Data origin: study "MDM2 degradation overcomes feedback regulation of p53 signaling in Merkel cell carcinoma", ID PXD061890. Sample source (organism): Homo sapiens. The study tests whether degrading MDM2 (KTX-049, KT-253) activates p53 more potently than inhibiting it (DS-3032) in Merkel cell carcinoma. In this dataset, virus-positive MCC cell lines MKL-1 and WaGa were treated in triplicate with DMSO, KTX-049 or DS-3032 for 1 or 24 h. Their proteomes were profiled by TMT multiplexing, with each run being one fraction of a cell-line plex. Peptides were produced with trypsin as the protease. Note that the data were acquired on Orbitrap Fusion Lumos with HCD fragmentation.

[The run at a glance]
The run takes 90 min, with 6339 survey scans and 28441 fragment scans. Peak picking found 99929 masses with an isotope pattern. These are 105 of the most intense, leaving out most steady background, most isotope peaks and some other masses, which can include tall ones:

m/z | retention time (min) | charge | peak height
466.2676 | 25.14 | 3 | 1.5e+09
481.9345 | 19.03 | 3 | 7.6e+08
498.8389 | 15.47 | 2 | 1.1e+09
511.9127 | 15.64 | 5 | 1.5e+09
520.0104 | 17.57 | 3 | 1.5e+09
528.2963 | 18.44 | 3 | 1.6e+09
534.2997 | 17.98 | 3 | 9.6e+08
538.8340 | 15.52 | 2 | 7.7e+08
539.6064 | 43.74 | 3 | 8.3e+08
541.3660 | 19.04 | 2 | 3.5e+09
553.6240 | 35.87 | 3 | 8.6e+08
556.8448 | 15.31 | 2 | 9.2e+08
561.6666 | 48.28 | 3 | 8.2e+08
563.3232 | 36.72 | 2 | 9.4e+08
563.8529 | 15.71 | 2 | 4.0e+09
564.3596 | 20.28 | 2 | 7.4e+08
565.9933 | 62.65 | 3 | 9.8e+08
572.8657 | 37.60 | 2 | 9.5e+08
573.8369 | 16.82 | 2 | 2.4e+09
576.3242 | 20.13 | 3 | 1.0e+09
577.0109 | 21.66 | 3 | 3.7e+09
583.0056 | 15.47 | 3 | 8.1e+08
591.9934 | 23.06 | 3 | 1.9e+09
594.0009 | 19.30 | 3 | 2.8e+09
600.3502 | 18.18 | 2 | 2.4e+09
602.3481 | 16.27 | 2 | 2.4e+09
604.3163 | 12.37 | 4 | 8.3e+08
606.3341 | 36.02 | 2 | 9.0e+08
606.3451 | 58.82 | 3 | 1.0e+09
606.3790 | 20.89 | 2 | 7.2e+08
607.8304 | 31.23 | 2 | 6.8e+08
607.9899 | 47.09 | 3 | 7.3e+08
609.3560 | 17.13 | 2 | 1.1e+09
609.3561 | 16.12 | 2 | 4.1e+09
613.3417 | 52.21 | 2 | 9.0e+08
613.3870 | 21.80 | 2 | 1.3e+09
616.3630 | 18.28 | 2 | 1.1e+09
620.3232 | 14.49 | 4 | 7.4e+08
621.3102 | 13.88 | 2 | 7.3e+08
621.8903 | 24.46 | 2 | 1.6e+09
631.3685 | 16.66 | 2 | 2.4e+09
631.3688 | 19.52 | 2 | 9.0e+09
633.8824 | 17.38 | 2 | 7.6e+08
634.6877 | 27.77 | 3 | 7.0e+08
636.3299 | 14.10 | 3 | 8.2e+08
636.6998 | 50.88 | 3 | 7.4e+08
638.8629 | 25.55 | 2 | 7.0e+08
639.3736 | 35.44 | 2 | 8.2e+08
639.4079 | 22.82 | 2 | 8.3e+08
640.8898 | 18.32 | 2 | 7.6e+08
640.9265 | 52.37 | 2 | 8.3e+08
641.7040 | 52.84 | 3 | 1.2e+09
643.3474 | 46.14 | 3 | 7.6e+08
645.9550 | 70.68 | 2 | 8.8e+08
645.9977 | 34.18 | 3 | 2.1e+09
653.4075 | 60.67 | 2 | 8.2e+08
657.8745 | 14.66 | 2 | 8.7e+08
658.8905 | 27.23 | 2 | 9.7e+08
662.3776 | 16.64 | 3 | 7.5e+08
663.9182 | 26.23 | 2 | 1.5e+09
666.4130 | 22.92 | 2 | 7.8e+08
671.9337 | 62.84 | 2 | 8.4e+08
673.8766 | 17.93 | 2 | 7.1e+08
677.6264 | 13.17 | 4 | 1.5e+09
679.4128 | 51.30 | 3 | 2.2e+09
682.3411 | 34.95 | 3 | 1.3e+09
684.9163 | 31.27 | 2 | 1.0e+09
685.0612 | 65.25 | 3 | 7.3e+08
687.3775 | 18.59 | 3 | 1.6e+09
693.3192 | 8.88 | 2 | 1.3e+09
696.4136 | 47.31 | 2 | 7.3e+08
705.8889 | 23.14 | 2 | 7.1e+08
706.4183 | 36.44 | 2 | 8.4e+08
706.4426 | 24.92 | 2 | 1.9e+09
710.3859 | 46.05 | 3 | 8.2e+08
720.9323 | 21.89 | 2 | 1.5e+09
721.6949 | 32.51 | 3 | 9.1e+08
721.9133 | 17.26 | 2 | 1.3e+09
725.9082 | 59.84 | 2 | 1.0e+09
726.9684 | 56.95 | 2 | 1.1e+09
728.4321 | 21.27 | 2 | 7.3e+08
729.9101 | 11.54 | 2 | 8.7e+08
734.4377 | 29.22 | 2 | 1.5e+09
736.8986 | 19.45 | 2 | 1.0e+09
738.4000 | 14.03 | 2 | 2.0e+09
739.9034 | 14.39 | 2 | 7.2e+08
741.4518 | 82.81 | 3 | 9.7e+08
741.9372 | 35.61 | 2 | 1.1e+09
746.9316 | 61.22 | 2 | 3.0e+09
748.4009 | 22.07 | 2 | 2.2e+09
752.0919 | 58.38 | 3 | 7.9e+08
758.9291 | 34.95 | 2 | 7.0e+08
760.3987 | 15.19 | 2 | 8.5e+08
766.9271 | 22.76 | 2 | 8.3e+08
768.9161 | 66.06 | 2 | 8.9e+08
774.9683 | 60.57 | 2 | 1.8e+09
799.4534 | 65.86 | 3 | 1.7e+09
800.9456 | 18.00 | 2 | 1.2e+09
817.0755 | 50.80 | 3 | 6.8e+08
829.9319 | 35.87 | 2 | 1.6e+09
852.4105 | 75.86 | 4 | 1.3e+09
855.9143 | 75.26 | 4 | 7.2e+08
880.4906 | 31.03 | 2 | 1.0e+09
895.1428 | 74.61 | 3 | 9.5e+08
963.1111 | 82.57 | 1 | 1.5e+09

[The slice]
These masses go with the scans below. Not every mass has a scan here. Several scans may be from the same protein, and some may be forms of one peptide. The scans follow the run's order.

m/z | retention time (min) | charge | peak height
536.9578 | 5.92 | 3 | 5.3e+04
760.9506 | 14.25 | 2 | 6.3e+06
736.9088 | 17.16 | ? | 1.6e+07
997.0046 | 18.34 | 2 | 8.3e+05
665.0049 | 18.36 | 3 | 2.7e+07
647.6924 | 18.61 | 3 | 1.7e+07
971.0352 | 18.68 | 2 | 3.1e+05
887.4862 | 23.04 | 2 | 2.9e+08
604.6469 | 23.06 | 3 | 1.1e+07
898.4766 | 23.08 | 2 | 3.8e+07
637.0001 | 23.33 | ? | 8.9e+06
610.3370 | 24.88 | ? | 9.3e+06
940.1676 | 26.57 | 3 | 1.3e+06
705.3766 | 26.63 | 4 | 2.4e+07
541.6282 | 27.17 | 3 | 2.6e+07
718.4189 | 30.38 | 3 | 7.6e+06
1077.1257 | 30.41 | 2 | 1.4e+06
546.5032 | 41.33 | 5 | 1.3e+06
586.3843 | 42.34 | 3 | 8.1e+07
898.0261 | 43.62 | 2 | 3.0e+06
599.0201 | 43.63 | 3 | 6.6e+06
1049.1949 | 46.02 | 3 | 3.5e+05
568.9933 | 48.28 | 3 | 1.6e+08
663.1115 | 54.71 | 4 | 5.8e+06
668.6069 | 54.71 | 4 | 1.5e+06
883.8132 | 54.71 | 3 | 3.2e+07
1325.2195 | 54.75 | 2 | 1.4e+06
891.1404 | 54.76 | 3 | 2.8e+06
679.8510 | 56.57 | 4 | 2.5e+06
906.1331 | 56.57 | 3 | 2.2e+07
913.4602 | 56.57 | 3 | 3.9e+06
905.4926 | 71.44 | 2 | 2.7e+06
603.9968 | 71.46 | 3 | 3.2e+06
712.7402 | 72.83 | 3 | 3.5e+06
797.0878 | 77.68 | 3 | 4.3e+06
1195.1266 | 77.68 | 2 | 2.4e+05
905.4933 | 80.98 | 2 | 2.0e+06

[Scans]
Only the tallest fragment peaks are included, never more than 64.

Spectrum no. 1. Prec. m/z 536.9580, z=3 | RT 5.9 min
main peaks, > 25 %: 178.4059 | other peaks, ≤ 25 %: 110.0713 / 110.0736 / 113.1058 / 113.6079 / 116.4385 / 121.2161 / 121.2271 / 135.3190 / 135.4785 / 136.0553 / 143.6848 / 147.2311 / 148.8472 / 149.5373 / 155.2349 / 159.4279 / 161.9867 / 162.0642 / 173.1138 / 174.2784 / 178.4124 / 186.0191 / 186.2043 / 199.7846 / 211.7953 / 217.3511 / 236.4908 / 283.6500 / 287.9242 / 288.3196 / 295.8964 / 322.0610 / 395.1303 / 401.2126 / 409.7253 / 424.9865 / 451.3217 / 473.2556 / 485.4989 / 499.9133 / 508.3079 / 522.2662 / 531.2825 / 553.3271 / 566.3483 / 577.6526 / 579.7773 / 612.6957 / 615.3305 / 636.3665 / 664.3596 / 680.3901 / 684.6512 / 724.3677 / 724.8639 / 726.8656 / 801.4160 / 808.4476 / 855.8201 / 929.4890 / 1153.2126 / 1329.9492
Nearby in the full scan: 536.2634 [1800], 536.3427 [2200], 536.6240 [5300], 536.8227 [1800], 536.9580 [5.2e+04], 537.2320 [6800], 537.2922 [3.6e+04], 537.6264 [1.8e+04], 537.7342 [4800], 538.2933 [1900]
Explained peaks: 451.3217 -> y_1 +K[TMTpro] | 566.3483 -> y_2 +D | 680.3901 -> y_3 +N | 808.4476 -> y_4 +Q | 473.2556 -> y_5^2 +H | 664.3596 -> b_4 | 801.4160 -> b_5 +H | 401.2126 -> b_5^2 | 929.4890 -> b_6 +Q | 522.2662 -> b_7^2 +N | 579.7773 -> b_8^2 +D | 508.3079 -> a_3 | 636.3665 -> a_4 | 531.2825 -> precursor-NH3^3 | 110.0713 -> imm H
Sequence: [TMTpro]-SSGQHQNDK[TMTpro]
Reliability: high

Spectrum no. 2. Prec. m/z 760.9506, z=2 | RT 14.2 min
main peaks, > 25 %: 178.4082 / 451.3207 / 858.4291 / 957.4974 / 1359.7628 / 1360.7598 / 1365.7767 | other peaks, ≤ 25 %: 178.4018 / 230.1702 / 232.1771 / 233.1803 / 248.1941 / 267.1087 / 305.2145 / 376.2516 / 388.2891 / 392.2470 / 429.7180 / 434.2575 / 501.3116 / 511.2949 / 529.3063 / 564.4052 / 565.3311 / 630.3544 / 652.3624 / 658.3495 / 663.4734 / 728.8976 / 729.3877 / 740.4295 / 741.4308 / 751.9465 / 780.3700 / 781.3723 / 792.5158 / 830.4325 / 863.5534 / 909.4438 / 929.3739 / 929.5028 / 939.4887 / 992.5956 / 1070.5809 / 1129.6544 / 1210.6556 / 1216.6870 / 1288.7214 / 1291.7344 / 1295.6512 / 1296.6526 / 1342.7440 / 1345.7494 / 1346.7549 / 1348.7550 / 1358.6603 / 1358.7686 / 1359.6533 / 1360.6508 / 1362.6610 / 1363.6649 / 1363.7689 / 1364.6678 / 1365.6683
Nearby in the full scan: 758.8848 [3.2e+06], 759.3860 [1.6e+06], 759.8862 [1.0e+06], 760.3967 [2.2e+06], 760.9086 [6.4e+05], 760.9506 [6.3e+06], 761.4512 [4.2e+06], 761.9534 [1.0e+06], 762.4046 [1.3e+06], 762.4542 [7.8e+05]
Explained peaks: 451.3207 -> y_1 +K[TMTpro] | 564.4052 -> y_2 +L | 663.4734 -> y_3 +V | 792.5158 -> y_4 +E | 863.5534 -> y_5 +A | 992.5956 -> y_6 +E | 1129.6544 -> y_7 +H | 565.3311 -> y_7^2 | 392.2470 -> b_1 +[TMTpro]-S | 529.3063 -> b_2 +H | 658.3495 -> b_3 +E | 729.3877 -> b_4 +A | 858.4291 -> b_5 +E | 429.7180 -> b_5^2 | 957.4974 -> b_6 +V | 1070.5809 -> b_7 +L | 511.2949 -> b_2-H2O | 939.4887 -> b_6-H2O | 501.3116 -> a_2 | 630.3544 -> a_3 | 830.4325 -> a_5 | 929.5028 -> a_6 | 751.9465 -> precursor-H2O^2 | 267.1087 -> int HE | 305.2145 -> tag ion
Sequence: [TMTpro]-SHEAEVLK[TMTpro]
Reliability: high

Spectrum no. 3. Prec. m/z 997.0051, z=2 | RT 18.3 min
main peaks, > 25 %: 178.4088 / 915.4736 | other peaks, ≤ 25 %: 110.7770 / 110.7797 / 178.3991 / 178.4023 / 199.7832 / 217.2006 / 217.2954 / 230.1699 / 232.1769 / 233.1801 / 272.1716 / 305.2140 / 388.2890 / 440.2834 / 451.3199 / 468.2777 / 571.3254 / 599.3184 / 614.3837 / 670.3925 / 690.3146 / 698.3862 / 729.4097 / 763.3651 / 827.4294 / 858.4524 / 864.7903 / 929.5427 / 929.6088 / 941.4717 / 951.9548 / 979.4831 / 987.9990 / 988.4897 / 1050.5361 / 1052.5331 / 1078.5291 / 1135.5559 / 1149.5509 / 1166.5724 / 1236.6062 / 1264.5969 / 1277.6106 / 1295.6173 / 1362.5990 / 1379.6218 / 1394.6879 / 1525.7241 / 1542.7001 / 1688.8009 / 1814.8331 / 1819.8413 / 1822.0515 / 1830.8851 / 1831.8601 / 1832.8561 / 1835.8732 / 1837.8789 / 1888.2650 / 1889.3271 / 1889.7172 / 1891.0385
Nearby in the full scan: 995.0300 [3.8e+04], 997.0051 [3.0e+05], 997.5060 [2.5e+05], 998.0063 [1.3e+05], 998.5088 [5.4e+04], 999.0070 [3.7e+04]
Explained peaks: 451.3199 -> y_1 +K[TMTpro] | 614.3837 -> y_2 +Y | 729.4097 -> y_3 +D | 858.4524 -> y_4 +E | 915.4736 -> y_5 +G | 1052.5331 -> y_6 +H | 1166.5724 -> y_7 +N | 1295.6173 -> y_8 +E | 1394.6879 -> y_9 +V | 1525.7241 -> y_10 +M | 763.3651 -> y_10^2 | 468.2777 -> b_1 +[TMTpro]-Y | 599.3184 -> b_2 +M | 698.3862 -> b_3 +V | 827.4294 -> b_4 +E | 941.4717 -> b_5 +N | 1078.5291 -> b_6 +H | 1135.5559 -> b_7 +G | 1264.5969 -> b_8 +E | 1379.6218 -> b_9 +D | 690.3146 -> b_9^2 | 1149.5509 -> y_7-NH3 | 1277.6106 -> y_8-H2O | 1362.5990 -> b_9-NH3 | 440.2834 -> a_1 | 571.3254 -> a_2 | 670.3925 -> a_3 | 1050.5361 -> a_6 | 1236.6062 -> a_8 | 987.9990 -> precursor-H2O^2 | 988.4897 -> precursor-NH3^2 | 305.2140 -> tag ion
Sequence: [TMTpro]-YMVENHGEDYK[TMTpro]
Reliability: high

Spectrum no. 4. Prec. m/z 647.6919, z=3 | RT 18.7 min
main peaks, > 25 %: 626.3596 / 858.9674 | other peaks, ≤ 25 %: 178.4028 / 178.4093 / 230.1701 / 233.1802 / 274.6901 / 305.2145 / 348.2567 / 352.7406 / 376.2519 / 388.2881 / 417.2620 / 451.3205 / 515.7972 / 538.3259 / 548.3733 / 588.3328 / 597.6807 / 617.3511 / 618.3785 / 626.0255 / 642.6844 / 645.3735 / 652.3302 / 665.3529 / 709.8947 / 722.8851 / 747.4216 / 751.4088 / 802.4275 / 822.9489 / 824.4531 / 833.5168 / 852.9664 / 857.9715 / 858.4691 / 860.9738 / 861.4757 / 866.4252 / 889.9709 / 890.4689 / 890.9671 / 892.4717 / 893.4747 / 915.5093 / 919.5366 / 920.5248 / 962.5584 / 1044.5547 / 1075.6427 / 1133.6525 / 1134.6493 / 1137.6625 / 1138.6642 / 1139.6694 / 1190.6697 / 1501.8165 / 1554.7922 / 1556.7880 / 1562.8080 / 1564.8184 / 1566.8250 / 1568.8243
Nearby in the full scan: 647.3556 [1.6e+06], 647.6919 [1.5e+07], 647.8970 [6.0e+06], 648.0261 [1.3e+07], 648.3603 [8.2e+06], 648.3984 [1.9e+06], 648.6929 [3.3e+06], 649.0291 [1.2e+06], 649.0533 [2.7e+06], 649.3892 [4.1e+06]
Explained peaks: 451.3205 -> y_1 +K[TMTpro] | 548.3733 -> y_2 +P | 274.6901 -> y_2^2 | 352.7406 -> y_3^2 +R | 833.5168 -> y_4 +E | 417.2620 -> y_4^2 | 962.5584 -> y_5 +E | 1075.6427 -> y_6 +I | 538.3259 -> y_6^2 | 1190.6697 -> y_7 +D | 645.3735 -> y_8^2 +V | 709.8947 -> y_9^2 +E | 376.2519 -> b_1 +[TMTpro]-A | 652.3302 -> b_3 +M[Oxidation]E | 866.4252 -> b_5 +VD | 1501.8165 -> y_10-CH4SO | 588.3328 -> b_3-CH4SO | 802.4275 -> b_5-CH4SO | 915.5093 -> b_6-CH4SO | 1044.5547 -> b_7-CH4SO | 348.2567 -> a_1 | 626.3596 -> precursor-CH4SO^3 | 305.2145 -> tag ion
Sequence: [TMTpro]-AM[Oxidation]EVDIEERPK[TMTpro]
Reliability: high

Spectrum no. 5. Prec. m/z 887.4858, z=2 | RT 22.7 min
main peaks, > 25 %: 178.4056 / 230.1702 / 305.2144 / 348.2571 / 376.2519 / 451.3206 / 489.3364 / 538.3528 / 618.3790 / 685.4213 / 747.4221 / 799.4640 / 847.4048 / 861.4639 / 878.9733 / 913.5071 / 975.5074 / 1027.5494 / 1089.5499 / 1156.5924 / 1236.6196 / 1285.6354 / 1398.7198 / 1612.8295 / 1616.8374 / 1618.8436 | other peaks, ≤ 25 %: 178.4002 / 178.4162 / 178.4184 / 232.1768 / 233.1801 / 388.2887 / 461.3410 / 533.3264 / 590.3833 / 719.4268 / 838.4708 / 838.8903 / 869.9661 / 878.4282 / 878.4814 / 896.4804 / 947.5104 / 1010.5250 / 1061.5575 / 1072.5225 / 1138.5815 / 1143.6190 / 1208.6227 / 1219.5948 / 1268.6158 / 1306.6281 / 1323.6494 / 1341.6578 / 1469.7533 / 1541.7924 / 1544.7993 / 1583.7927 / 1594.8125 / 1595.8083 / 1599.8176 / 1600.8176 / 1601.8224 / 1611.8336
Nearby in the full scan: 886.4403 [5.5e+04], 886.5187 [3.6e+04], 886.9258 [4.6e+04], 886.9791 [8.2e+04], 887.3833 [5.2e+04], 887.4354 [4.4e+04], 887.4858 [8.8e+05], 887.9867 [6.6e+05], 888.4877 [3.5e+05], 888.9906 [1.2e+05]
Explained peaks: 451.3206 -> y_1 +K[TMTpro] | 538.3528 -> y_2 +S | 685.4213 -> y_3 +F | 799.4640 -> y_4 +N | 913.5071 -> y_5 +N | 1027.5494 -> y_6 +N | 1156.5924 -> y_7 +E | 1285.6354 -> y_8 +E | 1398.7198 -> y_9 +I | 376.2519 -> b_1 +[TMTpro]-A | 489.3364 -> b_2 +I | 618.3790 -> b_3 +E | 747.4221 -> b_4 +E | 861.4639 -> b_5 +N | 975.5074 -> b_6 +N | 1089.5499 -> b_7 +N | 1236.6196 -> b_8 +F | 1323.6494 -> b_9 +S | 896.4804 -> y_5-NH3 | 1010.5250 -> y_6-NH3 | 1138.5815 -> y_7-H2O | 1268.6158 -> y_8-NH3 | 1072.5225 -> b_7-NH3 | 1219.5948 -> b_8-NH3 | 1306.6281 -> b_9-NH3 | 348.2571 -> a_1 | 461.3410 -> a_2 | 590.3833 -> a_3 | 719.4268 -> a_4 | 947.5104 -> a_6 | 1061.5575 -> a_7 | 1208.6227 -> a_8 | 878.4814 -> precursor-H2O^2 | 878.9733 -> precursor-NH3^2 | 305.2144 -> tag ion
Sequence: [TMTpro]-AIEENNNFSK[TMTpro]
Reliability: medium
Other contenders: [TMTpro]-ALEENNNFSK[TMTpro], very low
I/L variants: identical fragment masses.

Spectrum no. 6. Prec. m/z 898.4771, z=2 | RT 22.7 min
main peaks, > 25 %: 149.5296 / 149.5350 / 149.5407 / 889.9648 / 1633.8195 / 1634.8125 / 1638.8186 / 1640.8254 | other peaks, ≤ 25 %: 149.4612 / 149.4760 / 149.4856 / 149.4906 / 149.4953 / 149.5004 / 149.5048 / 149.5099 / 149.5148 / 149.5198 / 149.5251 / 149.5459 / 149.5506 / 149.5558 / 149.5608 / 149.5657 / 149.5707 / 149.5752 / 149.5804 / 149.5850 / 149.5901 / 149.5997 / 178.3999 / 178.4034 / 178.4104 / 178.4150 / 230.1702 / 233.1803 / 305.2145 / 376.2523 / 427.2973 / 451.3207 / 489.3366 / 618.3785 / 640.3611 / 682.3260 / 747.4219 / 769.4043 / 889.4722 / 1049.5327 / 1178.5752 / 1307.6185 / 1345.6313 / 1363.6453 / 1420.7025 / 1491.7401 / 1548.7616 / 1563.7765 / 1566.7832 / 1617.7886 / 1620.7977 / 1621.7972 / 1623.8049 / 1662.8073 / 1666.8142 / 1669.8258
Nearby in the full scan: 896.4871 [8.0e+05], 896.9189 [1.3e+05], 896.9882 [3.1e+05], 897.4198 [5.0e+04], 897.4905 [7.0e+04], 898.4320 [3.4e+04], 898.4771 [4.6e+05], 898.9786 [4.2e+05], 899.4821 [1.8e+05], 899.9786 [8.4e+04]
Explained peaks: 451.3207 -> y_1 +K[TMTpro] | 1178.5752 -> y_7 | 1307.6185 -> y_8 +E | 1420.7025 -> y_9 +I | 376.2523 -> b_1 +[TMTpro]-A | 489.3366 -> b_2 +I | 618.3785 -> b_3 +E | 769.4043 -> b_4 +E[Cation:Na] | 1345.6313 -> b_9 | 889.4722 -> precursor-H2O^2 | 889.9648 -> precursor-NH3^2 | 305.2145 -> tag ion
Sequence: [TMTpro]-AIEENNNFSK[TMTpro] + a sodium ion in place of a proton (+21.982 Da) (site open)
Reliability: very low
Other contenders: [TMTpro]-ALEENNNFSK[TMTpro], carrying a sodium ion in place of a proton (+21.982 Da) at an undetermined site, very low
I/L variants: identical fragment masses.

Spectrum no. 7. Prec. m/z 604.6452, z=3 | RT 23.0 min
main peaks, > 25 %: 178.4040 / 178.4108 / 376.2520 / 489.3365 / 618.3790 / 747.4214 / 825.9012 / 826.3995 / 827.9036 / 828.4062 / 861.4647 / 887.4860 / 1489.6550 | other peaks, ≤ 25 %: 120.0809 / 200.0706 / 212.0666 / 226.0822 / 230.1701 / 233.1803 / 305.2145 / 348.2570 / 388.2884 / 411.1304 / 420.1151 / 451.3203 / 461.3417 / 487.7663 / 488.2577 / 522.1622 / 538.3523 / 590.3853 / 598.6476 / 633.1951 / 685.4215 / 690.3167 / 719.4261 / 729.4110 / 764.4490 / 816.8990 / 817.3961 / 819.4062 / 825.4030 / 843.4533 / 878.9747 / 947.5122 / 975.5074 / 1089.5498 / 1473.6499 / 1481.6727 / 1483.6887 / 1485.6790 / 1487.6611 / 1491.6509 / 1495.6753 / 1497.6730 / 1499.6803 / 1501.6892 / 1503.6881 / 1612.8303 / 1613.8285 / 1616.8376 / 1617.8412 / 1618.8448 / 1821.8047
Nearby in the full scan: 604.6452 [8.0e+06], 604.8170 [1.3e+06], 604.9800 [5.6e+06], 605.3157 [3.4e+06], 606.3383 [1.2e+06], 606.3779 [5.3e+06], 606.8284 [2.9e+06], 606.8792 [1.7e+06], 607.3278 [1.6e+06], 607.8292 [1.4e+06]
Explained peaks: no ion series assigned
Sequence: not identified

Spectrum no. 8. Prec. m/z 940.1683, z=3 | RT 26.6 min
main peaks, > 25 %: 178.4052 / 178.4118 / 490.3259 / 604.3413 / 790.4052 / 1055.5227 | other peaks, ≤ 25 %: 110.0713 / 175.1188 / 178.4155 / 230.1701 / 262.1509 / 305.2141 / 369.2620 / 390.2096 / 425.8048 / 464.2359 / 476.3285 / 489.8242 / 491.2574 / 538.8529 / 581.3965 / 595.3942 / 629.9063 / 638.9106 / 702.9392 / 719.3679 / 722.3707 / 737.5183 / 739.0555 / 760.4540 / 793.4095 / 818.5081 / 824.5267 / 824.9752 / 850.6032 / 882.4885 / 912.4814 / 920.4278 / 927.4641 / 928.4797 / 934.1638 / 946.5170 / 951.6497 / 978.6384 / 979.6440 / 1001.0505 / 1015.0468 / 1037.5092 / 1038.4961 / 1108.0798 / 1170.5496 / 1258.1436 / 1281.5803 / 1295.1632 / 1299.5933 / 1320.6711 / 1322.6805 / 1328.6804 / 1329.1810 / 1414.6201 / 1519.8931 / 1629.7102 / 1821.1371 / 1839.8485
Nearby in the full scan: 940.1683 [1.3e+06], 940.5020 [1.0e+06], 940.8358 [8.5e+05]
Explained peaks: 175.1188 -> y_1 +R | 262.1509 -> y_2 +S | 390.2096 -> y_3 +Q | 491.2574 -> y_4 +T | 604.3413 -> y_5 +L | 719.3679 -> y_6 +D | 790.4052 -> y_7 +A | 927.4641 -> y_8 +H | 464.2359 -> y_8^2 | 1055.5227 -> y_9 +Q | 1170.5496 -> y_10 +D | 1299.5933 -> y_11 +E | 1414.6201 -> y_12 +D | 1629.7102 -> y_14 +SQ | 1839.8485 -> y_16 +PL | 920.4278 -> y_16^2 | 737.5183 -> b_1 +[TMTpro]-K[TMTpro] | 369.2620 -> b_1^2 | 850.6032 -> b_2 +L | 425.8048 -> b_2^2 | 979.6440 -> b_3 +E | 490.3259 -> b_3^2 | 538.8529 -> b_4^2 +P | 595.3942 -> b_5^2 +L | 638.9106 -> b_6^2 +S | 702.9392 -> b_7^2 +Q | 1519.8931 -> b_8 +D | 760.4540 -> b_8^2 | 824.9752 -> b_9^2 +E | 882.4885 -> b_10^2 +D | 946.5170 -> b_11^2 +Q | 1015.0468 -> b_12^2 +H | 1108.0798 -> b_14^2 +AD | 1322.6805 -> b_18^2 | 1037.5092 -> y_9-H2O | 1038.4961 -> y_9-NH3 | 1281.5803 -> y_11-H2O | 629.9063 -> b_6-H2O^2 | 951.6497 -> a_3 | 934.1638 -> precursor-H2O^3 | 110.0713 -> imm H | 305.2141 -> tag ion
Sequence: [TMTpro]-K[TMTpro]LEPLSQDEDQHADLTQSR
Reliability: high

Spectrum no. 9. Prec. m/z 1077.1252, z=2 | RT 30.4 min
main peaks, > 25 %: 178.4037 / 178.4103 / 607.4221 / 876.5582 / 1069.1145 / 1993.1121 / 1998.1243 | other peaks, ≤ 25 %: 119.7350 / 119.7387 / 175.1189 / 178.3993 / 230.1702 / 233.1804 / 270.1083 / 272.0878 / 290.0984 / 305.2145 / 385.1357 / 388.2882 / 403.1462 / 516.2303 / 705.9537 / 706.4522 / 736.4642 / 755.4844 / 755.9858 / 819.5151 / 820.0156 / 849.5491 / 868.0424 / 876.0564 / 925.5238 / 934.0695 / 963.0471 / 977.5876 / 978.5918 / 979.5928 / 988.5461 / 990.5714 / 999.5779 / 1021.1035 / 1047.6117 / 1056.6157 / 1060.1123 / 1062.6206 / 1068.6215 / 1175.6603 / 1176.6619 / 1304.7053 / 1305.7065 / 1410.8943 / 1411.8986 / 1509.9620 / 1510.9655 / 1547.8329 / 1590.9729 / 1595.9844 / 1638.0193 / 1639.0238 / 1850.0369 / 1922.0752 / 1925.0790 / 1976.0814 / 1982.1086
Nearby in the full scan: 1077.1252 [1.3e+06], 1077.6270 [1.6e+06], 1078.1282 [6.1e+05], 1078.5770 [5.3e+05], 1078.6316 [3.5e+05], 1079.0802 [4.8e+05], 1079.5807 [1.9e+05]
Explained peaks: 175.1189 -> y_1 +R | 607.4221 -> y_2 +K[TMTpro] | 736.4642 -> y_3 +E | 849.5491 -> y_4 +L | 978.5918 -> y_5 +E | 1410.8943 -> y_6 +K[TMTpro] | 705.9537 -> y_6^2 | 1509.9620 -> y_7 +V | 755.4844 -> y_7^2 | 1638.0193 -> y_8 +Q | 819.5151 -> y_8^2 | 876.0564 -> y_9^2 +I | 403.1462 -> b_4 | 516.2303 -> b_5 +I | 1175.6603 -> b_8 +QVK[TMTpro] | 1304.7053 -> b_9 +E | 270.1083 -> b_3-H2O | 385.1357 -> b_4-H2O | 1068.6215 -> precursor-NH3^2 | 272.0878 -> int SSD-H2O | 290.0984 -> int SSD | 305.2145 -> tag ion | 755.9858 -> y_7^2 M+1 | 979.5928 -> y_5 M+1 | 1069.1145 -> precursor-NH3^2 M+1 | 1176.6619 -> b_8 M+1 | 1305.7065 -> b_9 M+1 | 1411.8986 -> y_6 M+1 | 1510.9655 -> y_7 M+1
Sequence: [Acetyl]-ASSDIQVK[TMTpro]ELEK[TMTpro]R
Reliability: high

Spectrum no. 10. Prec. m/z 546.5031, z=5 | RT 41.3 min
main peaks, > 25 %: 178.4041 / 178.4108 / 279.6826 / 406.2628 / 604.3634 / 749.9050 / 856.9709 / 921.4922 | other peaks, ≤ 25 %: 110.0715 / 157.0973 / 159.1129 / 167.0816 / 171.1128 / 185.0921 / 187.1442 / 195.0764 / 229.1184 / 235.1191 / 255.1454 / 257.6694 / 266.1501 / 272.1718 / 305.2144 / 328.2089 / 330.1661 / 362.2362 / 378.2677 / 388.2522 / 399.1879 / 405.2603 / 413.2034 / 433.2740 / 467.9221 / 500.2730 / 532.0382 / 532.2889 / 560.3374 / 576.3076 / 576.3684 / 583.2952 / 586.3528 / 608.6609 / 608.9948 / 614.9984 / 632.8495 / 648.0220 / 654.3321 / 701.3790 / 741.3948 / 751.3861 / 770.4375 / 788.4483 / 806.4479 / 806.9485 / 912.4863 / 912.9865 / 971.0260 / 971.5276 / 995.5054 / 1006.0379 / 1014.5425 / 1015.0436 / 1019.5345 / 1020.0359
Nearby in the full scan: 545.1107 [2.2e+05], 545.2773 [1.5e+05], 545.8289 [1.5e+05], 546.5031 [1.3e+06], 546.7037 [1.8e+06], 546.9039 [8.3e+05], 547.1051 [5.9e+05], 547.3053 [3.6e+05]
Explained peaks: 272.1718 -> y_2 +PR | 583.2952 -> y_5 +SSH | 654.3321 -> y_6 +A | 751.3861 -> y_7 +P | 995.5054 -> y_9 +PF | 576.3076 -> y_10^2 +R | 632.8495 -> y_11^2 +L | 701.3790 -> y_12^2 +H | 467.9221 -> y_12^3 | 749.9050 -> y_13^2 +P | 500.2730 -> y_13^3 | 806.4479 -> y_14^2 +L | 856.9709 -> y_15^2 +T | 921.4922 -> y_16^2 +E | 971.0260 -> y_17^2 +V | 1014.5425 -> y_18^2 +S | 406.2628 -> b_1 +[TMTpro]-T | 604.3634 -> b_3 +PT | 788.4483 -> b_5 +PS | 255.1454 -> y_2-NH3 | 741.3948 -> y_13-NH3^2 | 912.4863 -> y_16-H2O^2 | 912.9865 -> y_16-NH3^2 | 1006.0379 -> y_18-NH3^2 | 586.3528 -> b_3-H2O | 770.4375 -> b_5-H2O | 378.2677 -> a_1 | 576.3684 -> a_3 | 157.0973 -> int PS-CO | 167.0816 -> int PS-H2O | 185.0921 -> int PS | 229.1184 -> int VE | 235.1191 -> int PH | 330.1661 -> int VET | 413.2034 -> int PSVE | 110.0715 -> imm H | 305.2144 -> tag ion | 806.9485 -> y_14^2 M+1 | 971.5276 -> y_17^2 M+1 | 1015.0436 -> y_18^2 M+1
Sequence: [TMTpro]-TPTPSVETLPHLRPFPASSHPR
Reliability: high

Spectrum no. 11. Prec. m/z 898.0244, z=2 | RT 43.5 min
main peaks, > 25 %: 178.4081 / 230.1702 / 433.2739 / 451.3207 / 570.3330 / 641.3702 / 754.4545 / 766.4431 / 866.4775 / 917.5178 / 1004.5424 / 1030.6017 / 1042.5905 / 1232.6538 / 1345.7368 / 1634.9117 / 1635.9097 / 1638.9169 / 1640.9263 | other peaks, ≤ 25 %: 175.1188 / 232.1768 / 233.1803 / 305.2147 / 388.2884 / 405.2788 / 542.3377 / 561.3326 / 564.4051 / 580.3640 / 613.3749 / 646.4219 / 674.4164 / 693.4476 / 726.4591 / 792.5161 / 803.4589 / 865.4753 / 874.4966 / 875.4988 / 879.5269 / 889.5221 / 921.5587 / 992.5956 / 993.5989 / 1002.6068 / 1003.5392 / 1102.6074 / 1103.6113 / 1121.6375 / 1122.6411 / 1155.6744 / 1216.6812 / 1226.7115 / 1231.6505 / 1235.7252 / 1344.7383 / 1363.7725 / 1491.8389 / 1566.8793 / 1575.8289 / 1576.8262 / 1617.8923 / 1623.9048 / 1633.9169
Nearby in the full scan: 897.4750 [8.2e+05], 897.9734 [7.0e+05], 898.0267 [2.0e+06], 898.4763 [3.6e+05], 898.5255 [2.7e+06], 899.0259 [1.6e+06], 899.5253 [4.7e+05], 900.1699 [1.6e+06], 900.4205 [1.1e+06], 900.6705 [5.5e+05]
Explained peaks: 451.3207 -> y_1 +K[TMTpro] | 564.4051 -> y_2 +L | 693.4476 -> y_3 +E | 792.5161 -> y_4 +V | 921.5587 -> y_5 +E | 992.5956 -> y_6 +A | 1121.6375 -> y_7 +E | 433.2739 -> b_1 +[TMTpro]-Q | 561.3326 -> b_2 +Q | 674.4164 -> b_3 +L | 803.4589 -> b_4 +E | 874.4966 -> b_5 +A | 1003.5392 -> b_6 +E | 1102.6074 -> b_7 +V | 1231.6505 -> b_8 +E | 1344.7383 -> b_9 +L | 405.2788 -> a_1 | 646.4219 -> a_3 | 889.5221 -> precursor-NH3^2 | 305.2147 -> tag ion | 875.4988 -> b_5 M+1 | 993.5989 -> y_6 M+1 | 1004.5424 -> b_6 M+1 | 1122.6411 -> y_7 M+1
Sequence: [TMTpro]-QQLEAEVELK[TMTpro]
Reliability: high

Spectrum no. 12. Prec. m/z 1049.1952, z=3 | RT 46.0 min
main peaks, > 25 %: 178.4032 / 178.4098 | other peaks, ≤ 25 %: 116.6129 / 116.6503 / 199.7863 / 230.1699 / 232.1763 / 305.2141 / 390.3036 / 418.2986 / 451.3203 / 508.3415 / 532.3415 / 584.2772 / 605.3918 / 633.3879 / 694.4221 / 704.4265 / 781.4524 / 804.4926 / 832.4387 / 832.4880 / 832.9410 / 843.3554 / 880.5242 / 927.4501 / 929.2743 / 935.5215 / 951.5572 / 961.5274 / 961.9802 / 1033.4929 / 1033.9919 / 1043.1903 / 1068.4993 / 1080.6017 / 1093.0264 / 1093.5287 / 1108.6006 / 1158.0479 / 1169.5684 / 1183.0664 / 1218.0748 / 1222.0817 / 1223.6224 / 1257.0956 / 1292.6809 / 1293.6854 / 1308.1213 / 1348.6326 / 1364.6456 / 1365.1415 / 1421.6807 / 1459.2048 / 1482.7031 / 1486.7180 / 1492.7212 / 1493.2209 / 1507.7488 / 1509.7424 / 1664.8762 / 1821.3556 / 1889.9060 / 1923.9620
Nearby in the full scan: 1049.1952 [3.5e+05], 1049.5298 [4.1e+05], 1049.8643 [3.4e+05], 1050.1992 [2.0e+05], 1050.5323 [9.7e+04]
Explained peaks: 451.3203 -> y_1 +K[TMTpro] | 508.3415 -> y_2 +G | 694.4221 -> y_3 +W | 781.4524 -> y_4 +S | 880.5242 -> y_5 +V | 951.5572 -> y_6 +A | 1080.6017 -> y_7 +E | 1292.6809 -> y_9 +PD | 832.4387 -> y_13^2 | 961.9802 -> y_16^2 +GSD | 1093.0264 -> y_18^2 +FD | 1257.0956 -> y_21^2 +AQE | 1364.6456 -> y_23^2 +NT | 418.2986 -> b_1 +[TMTpro]-I | 532.3415 -> b_2 +N | 633.3879 -> b_3 +T | 704.4265 -> b_4 +A | 832.4880 -> b_5 +Q | 961.5274 -> b_6 +E | 1108.6006 -> b_7 +F | 1223.6224 -> b_8 +D | 1482.7031 -> b_11 +GSD | 927.4501 -> b_15^2 | 1033.4929 -> b_17^2 +PD | 1183.0664 -> b_20^2 +EAV | 1218.0748 -> b_21-NH3^2 | 390.3036 -> a_1 | 605.3918 -> a_3 | 804.4926 -> a_5 | 1043.1903 -> precursor-H2O^3 | 305.2141 -> tag ion | 832.9410 -> y_13^2 M+1 | 1093.5287 -> y_18^2 M+1 | 1293.6854 -> y_9 M+1 | 1365.1415 -> y_23^2 M+1
Sequence: [TMTpro]-INTAQEFDGSDSGARPDEAVSWGK[TMTpro]
Reliability: high

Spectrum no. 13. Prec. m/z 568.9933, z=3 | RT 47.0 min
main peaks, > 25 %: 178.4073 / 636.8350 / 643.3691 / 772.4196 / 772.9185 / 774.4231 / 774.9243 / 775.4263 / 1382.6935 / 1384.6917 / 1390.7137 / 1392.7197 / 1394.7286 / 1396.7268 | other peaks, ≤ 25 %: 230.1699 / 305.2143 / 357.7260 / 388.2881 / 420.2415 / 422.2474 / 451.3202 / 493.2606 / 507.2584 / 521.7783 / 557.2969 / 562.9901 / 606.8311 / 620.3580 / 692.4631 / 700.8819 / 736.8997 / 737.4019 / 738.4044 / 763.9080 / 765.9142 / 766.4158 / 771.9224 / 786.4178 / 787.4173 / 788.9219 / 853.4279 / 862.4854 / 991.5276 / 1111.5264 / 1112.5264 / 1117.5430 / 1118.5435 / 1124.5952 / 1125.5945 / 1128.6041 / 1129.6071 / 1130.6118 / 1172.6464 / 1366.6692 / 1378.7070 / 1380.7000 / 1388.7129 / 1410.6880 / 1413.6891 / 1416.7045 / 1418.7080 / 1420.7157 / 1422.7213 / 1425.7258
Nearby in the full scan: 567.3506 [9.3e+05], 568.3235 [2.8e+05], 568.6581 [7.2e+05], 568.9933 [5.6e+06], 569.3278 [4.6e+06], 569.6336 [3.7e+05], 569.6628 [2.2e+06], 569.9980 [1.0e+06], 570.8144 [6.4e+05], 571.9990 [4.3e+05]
Explained peaks: 451.3202 -> y_1 +K[TMTpro] | 692.4631 -> y_3 +IQ | 422.2474 -> y_4^2 +E[Cation:Na] | 1172.6464 -> y_7 +SLE | 643.3691 -> y_8^2 +L | 420.2415 -> b_1 +[TMTpro]-D | 620.3580 -> b_3 +LS | 862.4854 -> b_5 +LE | 562.9901 -> precursor-H2O^3 | 305.2143 -> tag ion
Sequence: [TMTpro]-DLSLEEIQK[TMTpro], carrying a sodium ion in place of a proton (+21.982 Da) at an undetermined site
Reliability: low

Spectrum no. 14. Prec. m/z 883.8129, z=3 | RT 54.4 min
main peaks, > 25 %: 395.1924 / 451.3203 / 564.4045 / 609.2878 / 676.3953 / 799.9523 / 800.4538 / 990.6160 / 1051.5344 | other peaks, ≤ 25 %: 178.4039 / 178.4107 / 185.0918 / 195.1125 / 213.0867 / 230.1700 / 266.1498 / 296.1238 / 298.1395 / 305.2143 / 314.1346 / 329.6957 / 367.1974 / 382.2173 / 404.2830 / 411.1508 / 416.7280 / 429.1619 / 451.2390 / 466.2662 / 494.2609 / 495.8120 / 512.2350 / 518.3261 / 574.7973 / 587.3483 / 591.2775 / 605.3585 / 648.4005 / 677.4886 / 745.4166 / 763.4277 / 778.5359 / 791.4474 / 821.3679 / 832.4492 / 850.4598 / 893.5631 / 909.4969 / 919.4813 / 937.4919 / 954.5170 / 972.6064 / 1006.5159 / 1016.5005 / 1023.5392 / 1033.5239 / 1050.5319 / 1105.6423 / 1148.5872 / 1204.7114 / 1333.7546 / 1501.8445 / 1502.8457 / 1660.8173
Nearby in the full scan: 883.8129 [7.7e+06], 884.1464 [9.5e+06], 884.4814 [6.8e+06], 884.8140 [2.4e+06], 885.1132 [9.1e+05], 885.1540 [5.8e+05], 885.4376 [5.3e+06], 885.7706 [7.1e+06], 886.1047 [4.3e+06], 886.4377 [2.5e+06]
Explained peaks: 451.3203 -> y_1 +K[TMTpro] | 564.4045 -> y_2 +L | 677.4886 -> y_3 +I | 778.5359 -> y_4 +T | 893.5631 -> y_5 +D | 990.6160 -> y_6 +P | 495.8120 -> y_6^2 | 1105.6423 -> y_7 +D | 1204.7114 -> y_8 +V | 1333.7546 -> y_9 +E | 1501.8445 -> y_11 +PA | 799.9523 -> y_12^2 +P | 404.2830 -> b_1 +[TMTpro]-V | 518.3261 -> b_2 +N | 605.3585 -> b_3 +S | 676.3953 -> b_4 +A | 763.4277 -> b_5 +S | 850.4598 -> b_6 +S | 937.4919 -> b_7 +S | 1051.5344 -> b_8 +N | 1148.5872 -> b_9 +P | 972.6064 -> y_6-H2O | 587.3483 -> b_3-H2O | 745.4166 -> b_5-H2O | 832.4492 -> b_6-H2O | 919.4813 -> b_7-H2O | 1033.5239 -> b_8-H2O | 648.4005 -> a_4 | 909.4969 -> a_7 | 1023.5392 -> a_8 | 185.0918 -> int DP-CO | 195.1125 -> int PP | 213.0867 -> int DP | 266.1498 -> int PPA | 296.1238 -> int PDT-H2O | 298.1395 -> int PAE | 314.1346 -> int PDT | 395.1924 -> int PPAE | 429.1619 -> int DPDT | 494.2609 -> int PPAEV | 512.2350 -> int PAEVD | 609.2878 -> int PPAEVD | 305.2143 -> tag ion | 800.4538 -> y_12^2 M+1 | 1502.8457 -> y_11 M+1
Sequence: [TMTpro]-VNSASSSNPPAEVDPDTILK[TMTpro]
Reliability: high

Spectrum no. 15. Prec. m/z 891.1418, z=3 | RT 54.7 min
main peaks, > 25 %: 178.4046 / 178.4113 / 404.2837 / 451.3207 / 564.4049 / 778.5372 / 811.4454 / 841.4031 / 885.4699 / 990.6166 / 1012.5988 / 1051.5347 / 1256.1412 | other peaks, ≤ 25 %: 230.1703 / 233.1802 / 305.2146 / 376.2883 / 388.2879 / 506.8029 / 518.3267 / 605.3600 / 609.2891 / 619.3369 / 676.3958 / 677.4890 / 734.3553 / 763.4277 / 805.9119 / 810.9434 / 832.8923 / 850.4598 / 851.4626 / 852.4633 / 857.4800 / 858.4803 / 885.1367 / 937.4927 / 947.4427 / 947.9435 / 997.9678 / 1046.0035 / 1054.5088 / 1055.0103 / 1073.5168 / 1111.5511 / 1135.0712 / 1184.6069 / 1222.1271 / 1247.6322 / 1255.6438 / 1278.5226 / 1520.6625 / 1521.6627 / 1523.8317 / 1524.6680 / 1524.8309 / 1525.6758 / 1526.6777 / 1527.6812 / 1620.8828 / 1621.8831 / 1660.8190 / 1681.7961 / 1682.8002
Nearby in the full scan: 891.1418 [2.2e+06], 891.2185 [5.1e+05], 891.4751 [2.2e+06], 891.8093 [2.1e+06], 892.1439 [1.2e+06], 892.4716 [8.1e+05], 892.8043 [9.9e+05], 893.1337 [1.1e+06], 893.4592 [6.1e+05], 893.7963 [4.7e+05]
Compared with scan 14, the neutral mass is about 21.99 Da heavier. Shared peaks include that scan's b_6, b_7, b_8, y_1, y_2, y_3, y_4 and y_6. Shifted by that mass, divided by the ion's charge: scan 14's y_11 to 1523.8317, y_12^2 to 810.9434.
Explained peaks: 451.3207 -> y_1 +K[TMTpro] | 564.4049 -> y_2 +L | 677.4890 -> y_3 +I | 778.5372 -> y_4 +T | 990.6166 -> y_6 +PD | 1523.8317 -> y_11 | 1620.8828 -> y_12 +P | 810.9434 -> y_12^2 | 404.2837 -> b_1 +[TMTpro]-V | 518.3267 -> b_2 +N | 605.3600 -> b_3 +S | 676.3958 -> b_4 +A | 763.4277 -> b_5 +S | 850.4598 -> b_6 +S | 937.4927 -> b_7 +S | 1051.5347 -> b_8 +N | 1681.7961 -> b_14 | 376.2883 -> a_1 | 885.1367 -> precursor-H2O^3 | 885.4699 -> precursor-NH3^3 | 305.2146 -> tag ion | 1524.8309 -> y_11 M+1 | 1621.8831 -> y_12 M+1 | 1682.8002 -> b_14 M+1
Sequence: [TMTpro]-VNSASSSNPPAEVDPDTILK[TMTpro] and a sodium ion in place of a proton (+21.982 Da), position not fixed by the fragments
Reliability: fairly high

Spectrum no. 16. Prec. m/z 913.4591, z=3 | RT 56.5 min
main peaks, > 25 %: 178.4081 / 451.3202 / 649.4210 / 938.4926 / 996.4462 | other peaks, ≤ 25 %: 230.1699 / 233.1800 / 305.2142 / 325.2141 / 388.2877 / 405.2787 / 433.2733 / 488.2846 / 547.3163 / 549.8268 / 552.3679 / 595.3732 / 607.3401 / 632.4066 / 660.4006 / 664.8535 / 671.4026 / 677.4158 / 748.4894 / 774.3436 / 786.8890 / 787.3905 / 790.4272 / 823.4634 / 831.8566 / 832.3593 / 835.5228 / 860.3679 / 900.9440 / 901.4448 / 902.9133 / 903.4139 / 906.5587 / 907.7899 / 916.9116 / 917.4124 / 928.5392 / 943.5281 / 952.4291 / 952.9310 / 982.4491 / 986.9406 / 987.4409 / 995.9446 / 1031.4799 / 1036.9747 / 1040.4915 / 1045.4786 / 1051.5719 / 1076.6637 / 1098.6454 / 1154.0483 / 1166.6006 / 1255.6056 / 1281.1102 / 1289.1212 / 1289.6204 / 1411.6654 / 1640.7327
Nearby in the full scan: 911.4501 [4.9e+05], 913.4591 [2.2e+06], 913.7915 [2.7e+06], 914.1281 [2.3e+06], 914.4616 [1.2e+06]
Explained peaks: no ion series assigned
Sequence: none found

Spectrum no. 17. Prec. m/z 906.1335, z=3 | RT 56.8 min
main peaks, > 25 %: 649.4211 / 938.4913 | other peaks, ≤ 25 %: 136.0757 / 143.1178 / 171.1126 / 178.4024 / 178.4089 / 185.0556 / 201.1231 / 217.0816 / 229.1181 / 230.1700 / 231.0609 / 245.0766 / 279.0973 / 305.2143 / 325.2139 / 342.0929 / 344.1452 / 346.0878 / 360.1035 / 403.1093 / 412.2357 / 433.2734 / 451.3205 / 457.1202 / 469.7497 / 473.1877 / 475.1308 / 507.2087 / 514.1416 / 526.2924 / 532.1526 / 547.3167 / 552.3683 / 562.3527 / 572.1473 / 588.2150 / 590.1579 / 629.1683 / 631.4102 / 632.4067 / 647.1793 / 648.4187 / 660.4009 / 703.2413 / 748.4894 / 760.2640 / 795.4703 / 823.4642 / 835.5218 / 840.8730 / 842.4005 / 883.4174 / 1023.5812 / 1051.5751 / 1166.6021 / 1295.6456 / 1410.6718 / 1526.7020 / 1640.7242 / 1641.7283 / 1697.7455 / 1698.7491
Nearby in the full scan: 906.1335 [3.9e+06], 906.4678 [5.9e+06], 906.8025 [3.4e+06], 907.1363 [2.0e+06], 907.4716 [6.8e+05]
Explained peaks: 451.3205 -> y_1 +K[TMTpro] | 552.3683 -> y_2 +T | 649.4211 -> y_3 +P | 325.2139 -> y_3^2 | 748.4894 -> y_4 +V | 835.5218 -> y_5 +S | 433.2734 -> b_1 +[TMTpro]-Q | 547.3167 -> b_2 +N | 660.4009 -> b_3 +L | 823.4642 -> b_4 +Y | 938.4913 -> b_5 +D | 1051.5751 -> b_6 +L | 1166.6021 -> b_7 +D | 1295.6456 -> b_8 +E | 1410.6718 -> b_9 +D | 1640.7242 -> b_11 +DD | 1697.7455 -> b_12 +G | 631.4102 -> y_3-H2O | 632.4067 -> a_3 | 795.4703 -> a_4 | 1023.5812 -> a_6 | 143.1178 -> int GI-CO | 171.1126 -> int GI | 201.1231 -> int DL-CO | 217.0816 -> int DE-CO | 229.1181 -> int DL | 231.0609 -> int DD | 245.0766 -> int DE | 279.0973 -> int YD | 342.0929 -> int DED-H2O | 344.1452 -> int DLD | 346.0878 -> int DDD | 360.1035 -> int DED | 403.1093 -> int DDDG | 473.1877 -> int DLDE | 475.1308 -> int DEDD | 507.2087 -> int YDLD | 136.0757 -> imm Y | 305.2143 -> tag ion | 1641.7283 -> b_11 M+1 | 1698.7491 -> b_12 M+1
Sequence: [TMTpro]-QNLYDLDEDDDGIASVPTK[TMTpro]
Reliability: high

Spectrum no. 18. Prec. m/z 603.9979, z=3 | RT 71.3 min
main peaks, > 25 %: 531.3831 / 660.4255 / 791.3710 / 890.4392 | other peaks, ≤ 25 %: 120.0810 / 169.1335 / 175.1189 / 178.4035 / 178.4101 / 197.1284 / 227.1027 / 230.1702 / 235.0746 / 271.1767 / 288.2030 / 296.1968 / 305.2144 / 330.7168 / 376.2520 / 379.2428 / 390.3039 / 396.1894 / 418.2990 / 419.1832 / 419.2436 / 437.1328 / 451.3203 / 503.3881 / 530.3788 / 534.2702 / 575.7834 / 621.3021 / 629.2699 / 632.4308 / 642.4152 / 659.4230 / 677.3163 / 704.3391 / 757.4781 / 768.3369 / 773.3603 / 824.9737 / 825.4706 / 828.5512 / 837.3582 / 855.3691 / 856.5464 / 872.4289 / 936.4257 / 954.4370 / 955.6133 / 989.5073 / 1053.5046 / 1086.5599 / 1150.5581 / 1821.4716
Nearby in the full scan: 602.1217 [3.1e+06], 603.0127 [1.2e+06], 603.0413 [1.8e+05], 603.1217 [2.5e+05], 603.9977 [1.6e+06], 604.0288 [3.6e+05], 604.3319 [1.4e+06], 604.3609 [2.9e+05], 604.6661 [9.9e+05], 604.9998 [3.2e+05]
Explained peaks: 175.1189 -> y_1 +R | 288.2030 -> y_2 +L | 419.2436 -> y_3 +M | 534.2702 -> y_4 +D | 621.3021 -> y_5 +S | 768.3369 -> y_6 +M[Oxidation] | 855.3691 -> y_7 +S | 954.4370 -> y_8 +V | 1053.5046 -> y_9 +V | 1150.5581 -> y_10 +P | 575.7834 -> y_10^2 | 418.2990 -> b_1 +[TMTpro]-L | 531.3831 -> b_2 +L | 660.4255 -> b_3 +E | 757.4781 -> b_4 +P | 856.5464 -> b_5 +V | 955.6133 -> b_6 +V | 271.1767 -> y_2-NH3 | 704.3391 -> y_6-CH4SO | 791.3710 -> y_7-CH4SO | 837.3582 -> y_7-H2O | 419.1832 -> y_7-H2O^2 | 890.4392 -> y_8-CH4SO | 936.4257 -> y_8-H2O | 989.5073 -> y_9-CH4SO | 1086.5599 -> y_10-CH4SO | 642.4152 -> b_3-H2O | 390.3039 -> a_1 | 503.3881 -> a_2 | 632.4308 -> a_3 | 828.5512 -> a_5 | 169.1335 -> int PV-CO | 197.1284 -> int PV | 227.1027 -> int EP | 235.0746 -> int SM[Oxidation] | 296.1968 -> int PVV | 437.1328 -> int SM[Oxidation]SD | 305.2144 -> tag ion
Sequence: [TMTpro]-LLEPVVSM[Oxidation]SDMLR
Reliability: high

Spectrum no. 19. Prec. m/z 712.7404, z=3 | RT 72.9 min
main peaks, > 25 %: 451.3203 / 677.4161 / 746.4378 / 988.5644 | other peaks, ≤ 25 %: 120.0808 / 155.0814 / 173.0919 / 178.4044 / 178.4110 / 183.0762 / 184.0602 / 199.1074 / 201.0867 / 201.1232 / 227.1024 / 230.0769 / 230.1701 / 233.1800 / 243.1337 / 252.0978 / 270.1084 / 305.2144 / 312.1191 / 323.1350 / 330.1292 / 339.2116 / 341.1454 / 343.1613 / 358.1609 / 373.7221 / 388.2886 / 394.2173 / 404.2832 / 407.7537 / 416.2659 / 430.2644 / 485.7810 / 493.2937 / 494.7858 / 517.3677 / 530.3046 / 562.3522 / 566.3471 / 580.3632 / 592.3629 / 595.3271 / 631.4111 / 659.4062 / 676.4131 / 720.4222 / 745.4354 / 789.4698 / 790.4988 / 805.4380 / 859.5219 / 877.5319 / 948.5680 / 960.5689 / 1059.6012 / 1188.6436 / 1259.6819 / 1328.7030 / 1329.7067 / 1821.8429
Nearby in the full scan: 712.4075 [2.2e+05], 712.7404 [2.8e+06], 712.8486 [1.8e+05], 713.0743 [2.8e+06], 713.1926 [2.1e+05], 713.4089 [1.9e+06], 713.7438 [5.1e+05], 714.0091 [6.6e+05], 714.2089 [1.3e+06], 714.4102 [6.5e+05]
Explained peaks: 451.3203 -> y_1 +K[TMTpro] | 580.3632 -> y_2 +E | 677.4161 -> y_3 +P | 339.2116 -> y_3^2 | 790.4988 -> y_4 +L | 877.5319 -> y_5 +S | 948.5680 -> y_6 +A | 404.2832 -> b_1 +[TMTpro]-V | 517.3677 -> b_2 +L | 631.4111 -> b_3 +N | 746.4378 -> b_4 +D | 859.5219 -> b_5 +L | 988.5644 -> b_6 +E | 1059.6012 -> b_7 +A | 1188.6436 -> b_8 +E | 1259.6819 -> b_9 +A | 562.3522 -> y_2-H2O | 659.4062 -> y_3-H2O | 430.2644 -> y_5-H2O^2 | 530.3046 -> y_7-H2O^2 | 1328.7030 -> b_10-H2O | 960.5689 -> a_6 | 173.0919 -> int EA-CO | 183.0762 -> int EA-H2O | 199.1074 -> int PE-CO | 201.0867 -> int EA | 201.1232 -> int SL | 227.1024 -> int PE | 230.0769 -> int ND | 243.1337 -> int LE | 312.1191 -> int EAE-H2O | 330.1292 -> int EAE | 343.1613 -> int LND | 358.1609 -> int DLE | 305.2144 -> tag ion | 1329.7067 -> b_10-H2O M+1
Sequence: [TMTpro]-VLNDLEAEASLPEK[TMTpro]
Reliability: high

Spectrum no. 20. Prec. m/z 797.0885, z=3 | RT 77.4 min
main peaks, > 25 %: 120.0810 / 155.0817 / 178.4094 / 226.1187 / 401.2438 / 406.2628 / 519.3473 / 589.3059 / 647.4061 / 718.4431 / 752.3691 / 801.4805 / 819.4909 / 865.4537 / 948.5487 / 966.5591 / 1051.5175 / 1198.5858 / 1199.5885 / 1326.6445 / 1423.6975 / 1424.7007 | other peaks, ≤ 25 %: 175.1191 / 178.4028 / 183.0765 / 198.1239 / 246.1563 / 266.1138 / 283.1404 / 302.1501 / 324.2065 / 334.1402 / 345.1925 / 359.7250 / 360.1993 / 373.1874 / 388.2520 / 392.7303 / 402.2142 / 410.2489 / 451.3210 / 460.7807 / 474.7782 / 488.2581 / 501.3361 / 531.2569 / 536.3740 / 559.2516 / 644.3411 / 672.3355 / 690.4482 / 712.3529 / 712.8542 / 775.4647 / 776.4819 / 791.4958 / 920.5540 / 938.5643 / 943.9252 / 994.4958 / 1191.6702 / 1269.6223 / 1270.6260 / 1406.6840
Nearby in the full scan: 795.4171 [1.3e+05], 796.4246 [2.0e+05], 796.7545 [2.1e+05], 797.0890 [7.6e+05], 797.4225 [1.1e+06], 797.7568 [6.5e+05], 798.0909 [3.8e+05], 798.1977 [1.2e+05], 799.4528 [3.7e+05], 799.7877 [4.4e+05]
Explained peaks: 175.1191 -> y_1 +R | 246.1563 -> y_2 +A | 360.1993 -> y_3 +N | 488.2581 -> y_4 +Q | 589.3059 -> y_5 +T | 752.3691 -> y_6 +Y | 865.4537 -> y_7 +L | 994.4958 -> y_8 +E | 1051.5175 -> y_9 +G | 1198.5858 -> y_10 +F | 1269.6223 -> y_11 +A | 1326.6445 -> y_12 +G | 1423.6975 -> y_13 +P | 712.3529 -> y_13^2 | 406.2628 -> b_1 +[TMTpro]-T | 519.3473 -> b_2 +L | 647.4061 -> b_3 +Q | 718.4431 -> b_4 +A | 819.4909 -> b_5 +T | 966.5591 -> b_6 +F | 1191.6702 -> b_9 +PGA | 1406.6840 -> y_13-NH3 | 501.3361 -> b_2-H2O | 801.4805 -> b_5-H2O | 948.5487 -> b_6-H2O | 690.4482 -> a_4 | 791.4958 -> a_5 | 938.5643 -> a_6 | 155.0817 -> int PG | 226.1187 -> int PGA | 302.1501 -> int FPG | 334.1402 -> int FGE | 373.1874 -> int FPGA | 559.2516 -> int PGAFGE | 120.0810 -> imm F | 712.8542 -> y_13^2 M+1 | 1199.5885 -> y_10 M+1 | 1270.6260 -> y_11 M+1 | 1424.7007 -> y_13 M+1
Sequence: [TMTpro]-TLQATFPGAFGELYTQNAR
Reliability: high

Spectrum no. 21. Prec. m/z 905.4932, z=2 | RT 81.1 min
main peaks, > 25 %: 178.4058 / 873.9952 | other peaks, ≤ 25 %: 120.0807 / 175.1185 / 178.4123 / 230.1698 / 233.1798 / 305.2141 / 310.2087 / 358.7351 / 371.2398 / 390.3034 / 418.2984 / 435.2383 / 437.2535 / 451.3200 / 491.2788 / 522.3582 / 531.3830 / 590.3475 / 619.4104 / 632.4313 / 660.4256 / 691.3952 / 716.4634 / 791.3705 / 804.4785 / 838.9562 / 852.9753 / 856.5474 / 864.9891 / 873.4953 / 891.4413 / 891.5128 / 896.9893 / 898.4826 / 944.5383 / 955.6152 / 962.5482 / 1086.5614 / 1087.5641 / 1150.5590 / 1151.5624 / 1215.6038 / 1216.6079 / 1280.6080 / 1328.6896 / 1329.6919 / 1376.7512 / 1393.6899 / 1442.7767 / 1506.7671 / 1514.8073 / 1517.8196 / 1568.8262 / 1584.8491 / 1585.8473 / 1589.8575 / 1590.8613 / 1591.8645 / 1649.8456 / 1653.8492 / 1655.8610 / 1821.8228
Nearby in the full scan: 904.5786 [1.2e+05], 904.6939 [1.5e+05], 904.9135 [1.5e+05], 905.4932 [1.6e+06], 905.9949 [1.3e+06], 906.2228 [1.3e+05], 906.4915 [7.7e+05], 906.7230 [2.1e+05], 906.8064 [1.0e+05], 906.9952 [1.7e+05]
The same neutral mass as scan 18, in a different charge state, but 10 min later. A modification may sit on another residue here, which would move the fragments between the two sites. Recurring here: scan 18's b_1, b_2, b_3, b_5, b_6, y_1 and y_10.
Explained peaks: 175.1185 -> y_1 +R | 435.2383 -> y_3 +M[Oxidation]L | 1150.5590 -> y_10 | 418.2984 -> b_1 +[TMTpro]-L | 531.3830 -> b_2 +L | 660.4256 -> b_3 +E | 856.5474 -> b_5 +PV | 955.6152 -> b_6 +V | 371.2398 -> y_3-CH4SO | 791.3705 -> y_7-CH4SO | 1086.5614 -> y_10-CH4SO | 1215.6038 -> y_11-CH4SO | 1328.6896 -> y_12-CH4SO | 390.3034 -> a_1 | 632.4313 -> a_3 | 873.4953 -> precursor-CH4SO^2 | 305.2141 -> tag ion
Sequence: [TMTpro]-LLEPVVSMSDM[Oxidation]LR
Reliability: high

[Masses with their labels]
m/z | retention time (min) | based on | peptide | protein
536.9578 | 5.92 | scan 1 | [TMTpro]-SSGQHQNDK[TMTpro] | BSG
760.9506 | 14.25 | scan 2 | [TMTpro]-SHEAEVLK[TMTpro] | STMN1
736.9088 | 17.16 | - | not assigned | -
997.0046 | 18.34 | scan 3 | [TMTpro]-YMVENHGEDYK[TMTpro] | NOP16
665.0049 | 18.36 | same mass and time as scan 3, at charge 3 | [TMTpro]-YMVENHGEDYK[TMTpro] | NOP16
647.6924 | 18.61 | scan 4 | [TMTpro]-AM[Oxidation]EVDIEERPK[TMTpro] | NOP16
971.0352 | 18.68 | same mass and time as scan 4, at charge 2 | [TMTpro]-AM[Oxidation]EVDIEERPK[TMTpro] | NOP16
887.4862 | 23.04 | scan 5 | [TMTpro]-AIEENNNFSK[TMTpro] (I or L uncertain) | STMN1 (or a close relative)
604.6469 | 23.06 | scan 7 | not assigned | -
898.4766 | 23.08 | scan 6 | [TMTpro]-AIEENNNFSK[TMTpro] plus a sodium ion in place of a proton (+21.982 Da), site not determined (only a guess) | STMN1 (or a close relative), if the peptide is right
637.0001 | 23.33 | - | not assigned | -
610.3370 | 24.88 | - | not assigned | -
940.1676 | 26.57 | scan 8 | [TMTpro]-K[TMTpro]LEPLSQDEDQHADLTQSR | DHPS
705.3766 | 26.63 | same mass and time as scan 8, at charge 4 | [TMTpro]-K[TMTpro]LEPLSQDEDQHADLTQSR | DHPS
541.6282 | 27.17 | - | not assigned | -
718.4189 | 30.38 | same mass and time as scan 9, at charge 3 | [Acetyl]-ASSDIQVK[TMTpro]ELEK[TMTpro]R | STMN1
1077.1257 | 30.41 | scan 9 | [Acetyl]-ASSDIQVK[TMTpro]ELEK[TMTpro]R | STMN1
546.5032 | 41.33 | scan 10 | [TMTpro]-TPTPSVETLPHLRPFPASSHPR | CAMSAP1
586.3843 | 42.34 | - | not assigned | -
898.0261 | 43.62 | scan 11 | [TMTpro]-QQLEAEVELK[TMTpro] | CAMSAP1
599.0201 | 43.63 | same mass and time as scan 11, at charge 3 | [TMTpro]-QQLEAEVELK[TMTpro] | CAMSAP1
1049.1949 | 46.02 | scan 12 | [TMTpro]-INTAQEFDGSDSGARPDEAVSWGK[TMTpro] | DHPS
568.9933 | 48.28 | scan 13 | [TMTpro]-DLSLEEIQK[TMTpro] + a sodium ion in place of a proton (+21.982 Da) (site open) (only a guess) | STMN1 (or a close relative), if the peptide is right
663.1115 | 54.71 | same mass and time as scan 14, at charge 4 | [TMTpro]-VNSASSSNPPAEVDPDTILK[TMTpro] | POLDIP3
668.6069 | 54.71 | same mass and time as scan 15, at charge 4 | [TMTpro]-VNSASSSNPPAEVDPDTILK[TMTpro] and a sodium ion in place of a proton (+21.982 Da), position not fixed by the fragments | POLDIP3
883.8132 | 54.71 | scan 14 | [TMTpro]-VNSASSSNPPAEVDPDTILK[TMTpro] | POLDIP3
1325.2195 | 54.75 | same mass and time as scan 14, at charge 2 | [TMTpro]-VNSASSSNPPAEVDPDTILK[TMTpro] | POLDIP3
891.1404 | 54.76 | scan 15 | [TMTpro]-VNSASSSNPPAEVDPDTILK[TMTpro] plus a sodium ion in place of a proton (+21.982 Da), site not determined | POLDIP3
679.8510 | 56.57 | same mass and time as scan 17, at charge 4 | [TMTpro]-QNLYDLDEDDDGIASVPTK[TMTpro] | POLDIP3
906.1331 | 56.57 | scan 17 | [TMTpro]-QNLYDLDEDDDGIASVPTK[TMTpro] | POLDIP3
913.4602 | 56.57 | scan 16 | not assigned | -
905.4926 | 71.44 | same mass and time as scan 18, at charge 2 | [TMTpro]-LLEPVVSM[Oxidation]SDMLR | VPS4B
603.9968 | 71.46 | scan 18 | [TMTpro]-LLEPVVSM[Oxidation]SDMLR | VPS4B
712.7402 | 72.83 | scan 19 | [TMTpro]-VLNDLEAEASLPEK[TMTpro] | NOP16
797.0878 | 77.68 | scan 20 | [TMTpro]-TLQATFPGAFGELYTQNAR | GPC1
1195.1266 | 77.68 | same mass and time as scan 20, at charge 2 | [TMTpro]-TLQATFPGAFGELYTQNAR | GPC1
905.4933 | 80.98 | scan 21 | [TMTpro]-LLEPVVSMSDM[Oxidation]LR | VPS4B

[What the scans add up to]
- Scans 2, 5 and 9: 3 peptides of Stathmin (STMN1, P16949). These scans cover residues 2-14, 63-70 and 86-95 of its 149 residues. 1 of the peptides could also come from a close relative. Scans 6 and 13 may belong here too.
- Scans 3, 4 and 19: 3 peptides of Nucleolar protein 16 (NOP16, Q9Y3C1). These scans cover residues 75-85, 93-106 and 121-131 of its 178 residues.
- Scans 8 and 12: 2 peptides of Deoxyhypusine synthase (DHPS, P49366). These scans cover residues 73-91 and 306-329 of its 369 residues.
- Scans 10 and 11: 2 peptides of Calmodulin-regulated spectrin-associated protein 1 (CAMSAP1, Q5T5Y3). These scans cover residues 1122-1143 and 1306-1315 of its 1602 residues.
- Scans 14, 15 and 17: 2 peptides of Polymerase delta-interacting protein 3 (POLDIP3, Q9BY77). These scans cover residues 179-197 and 381-400 of its 421 residues.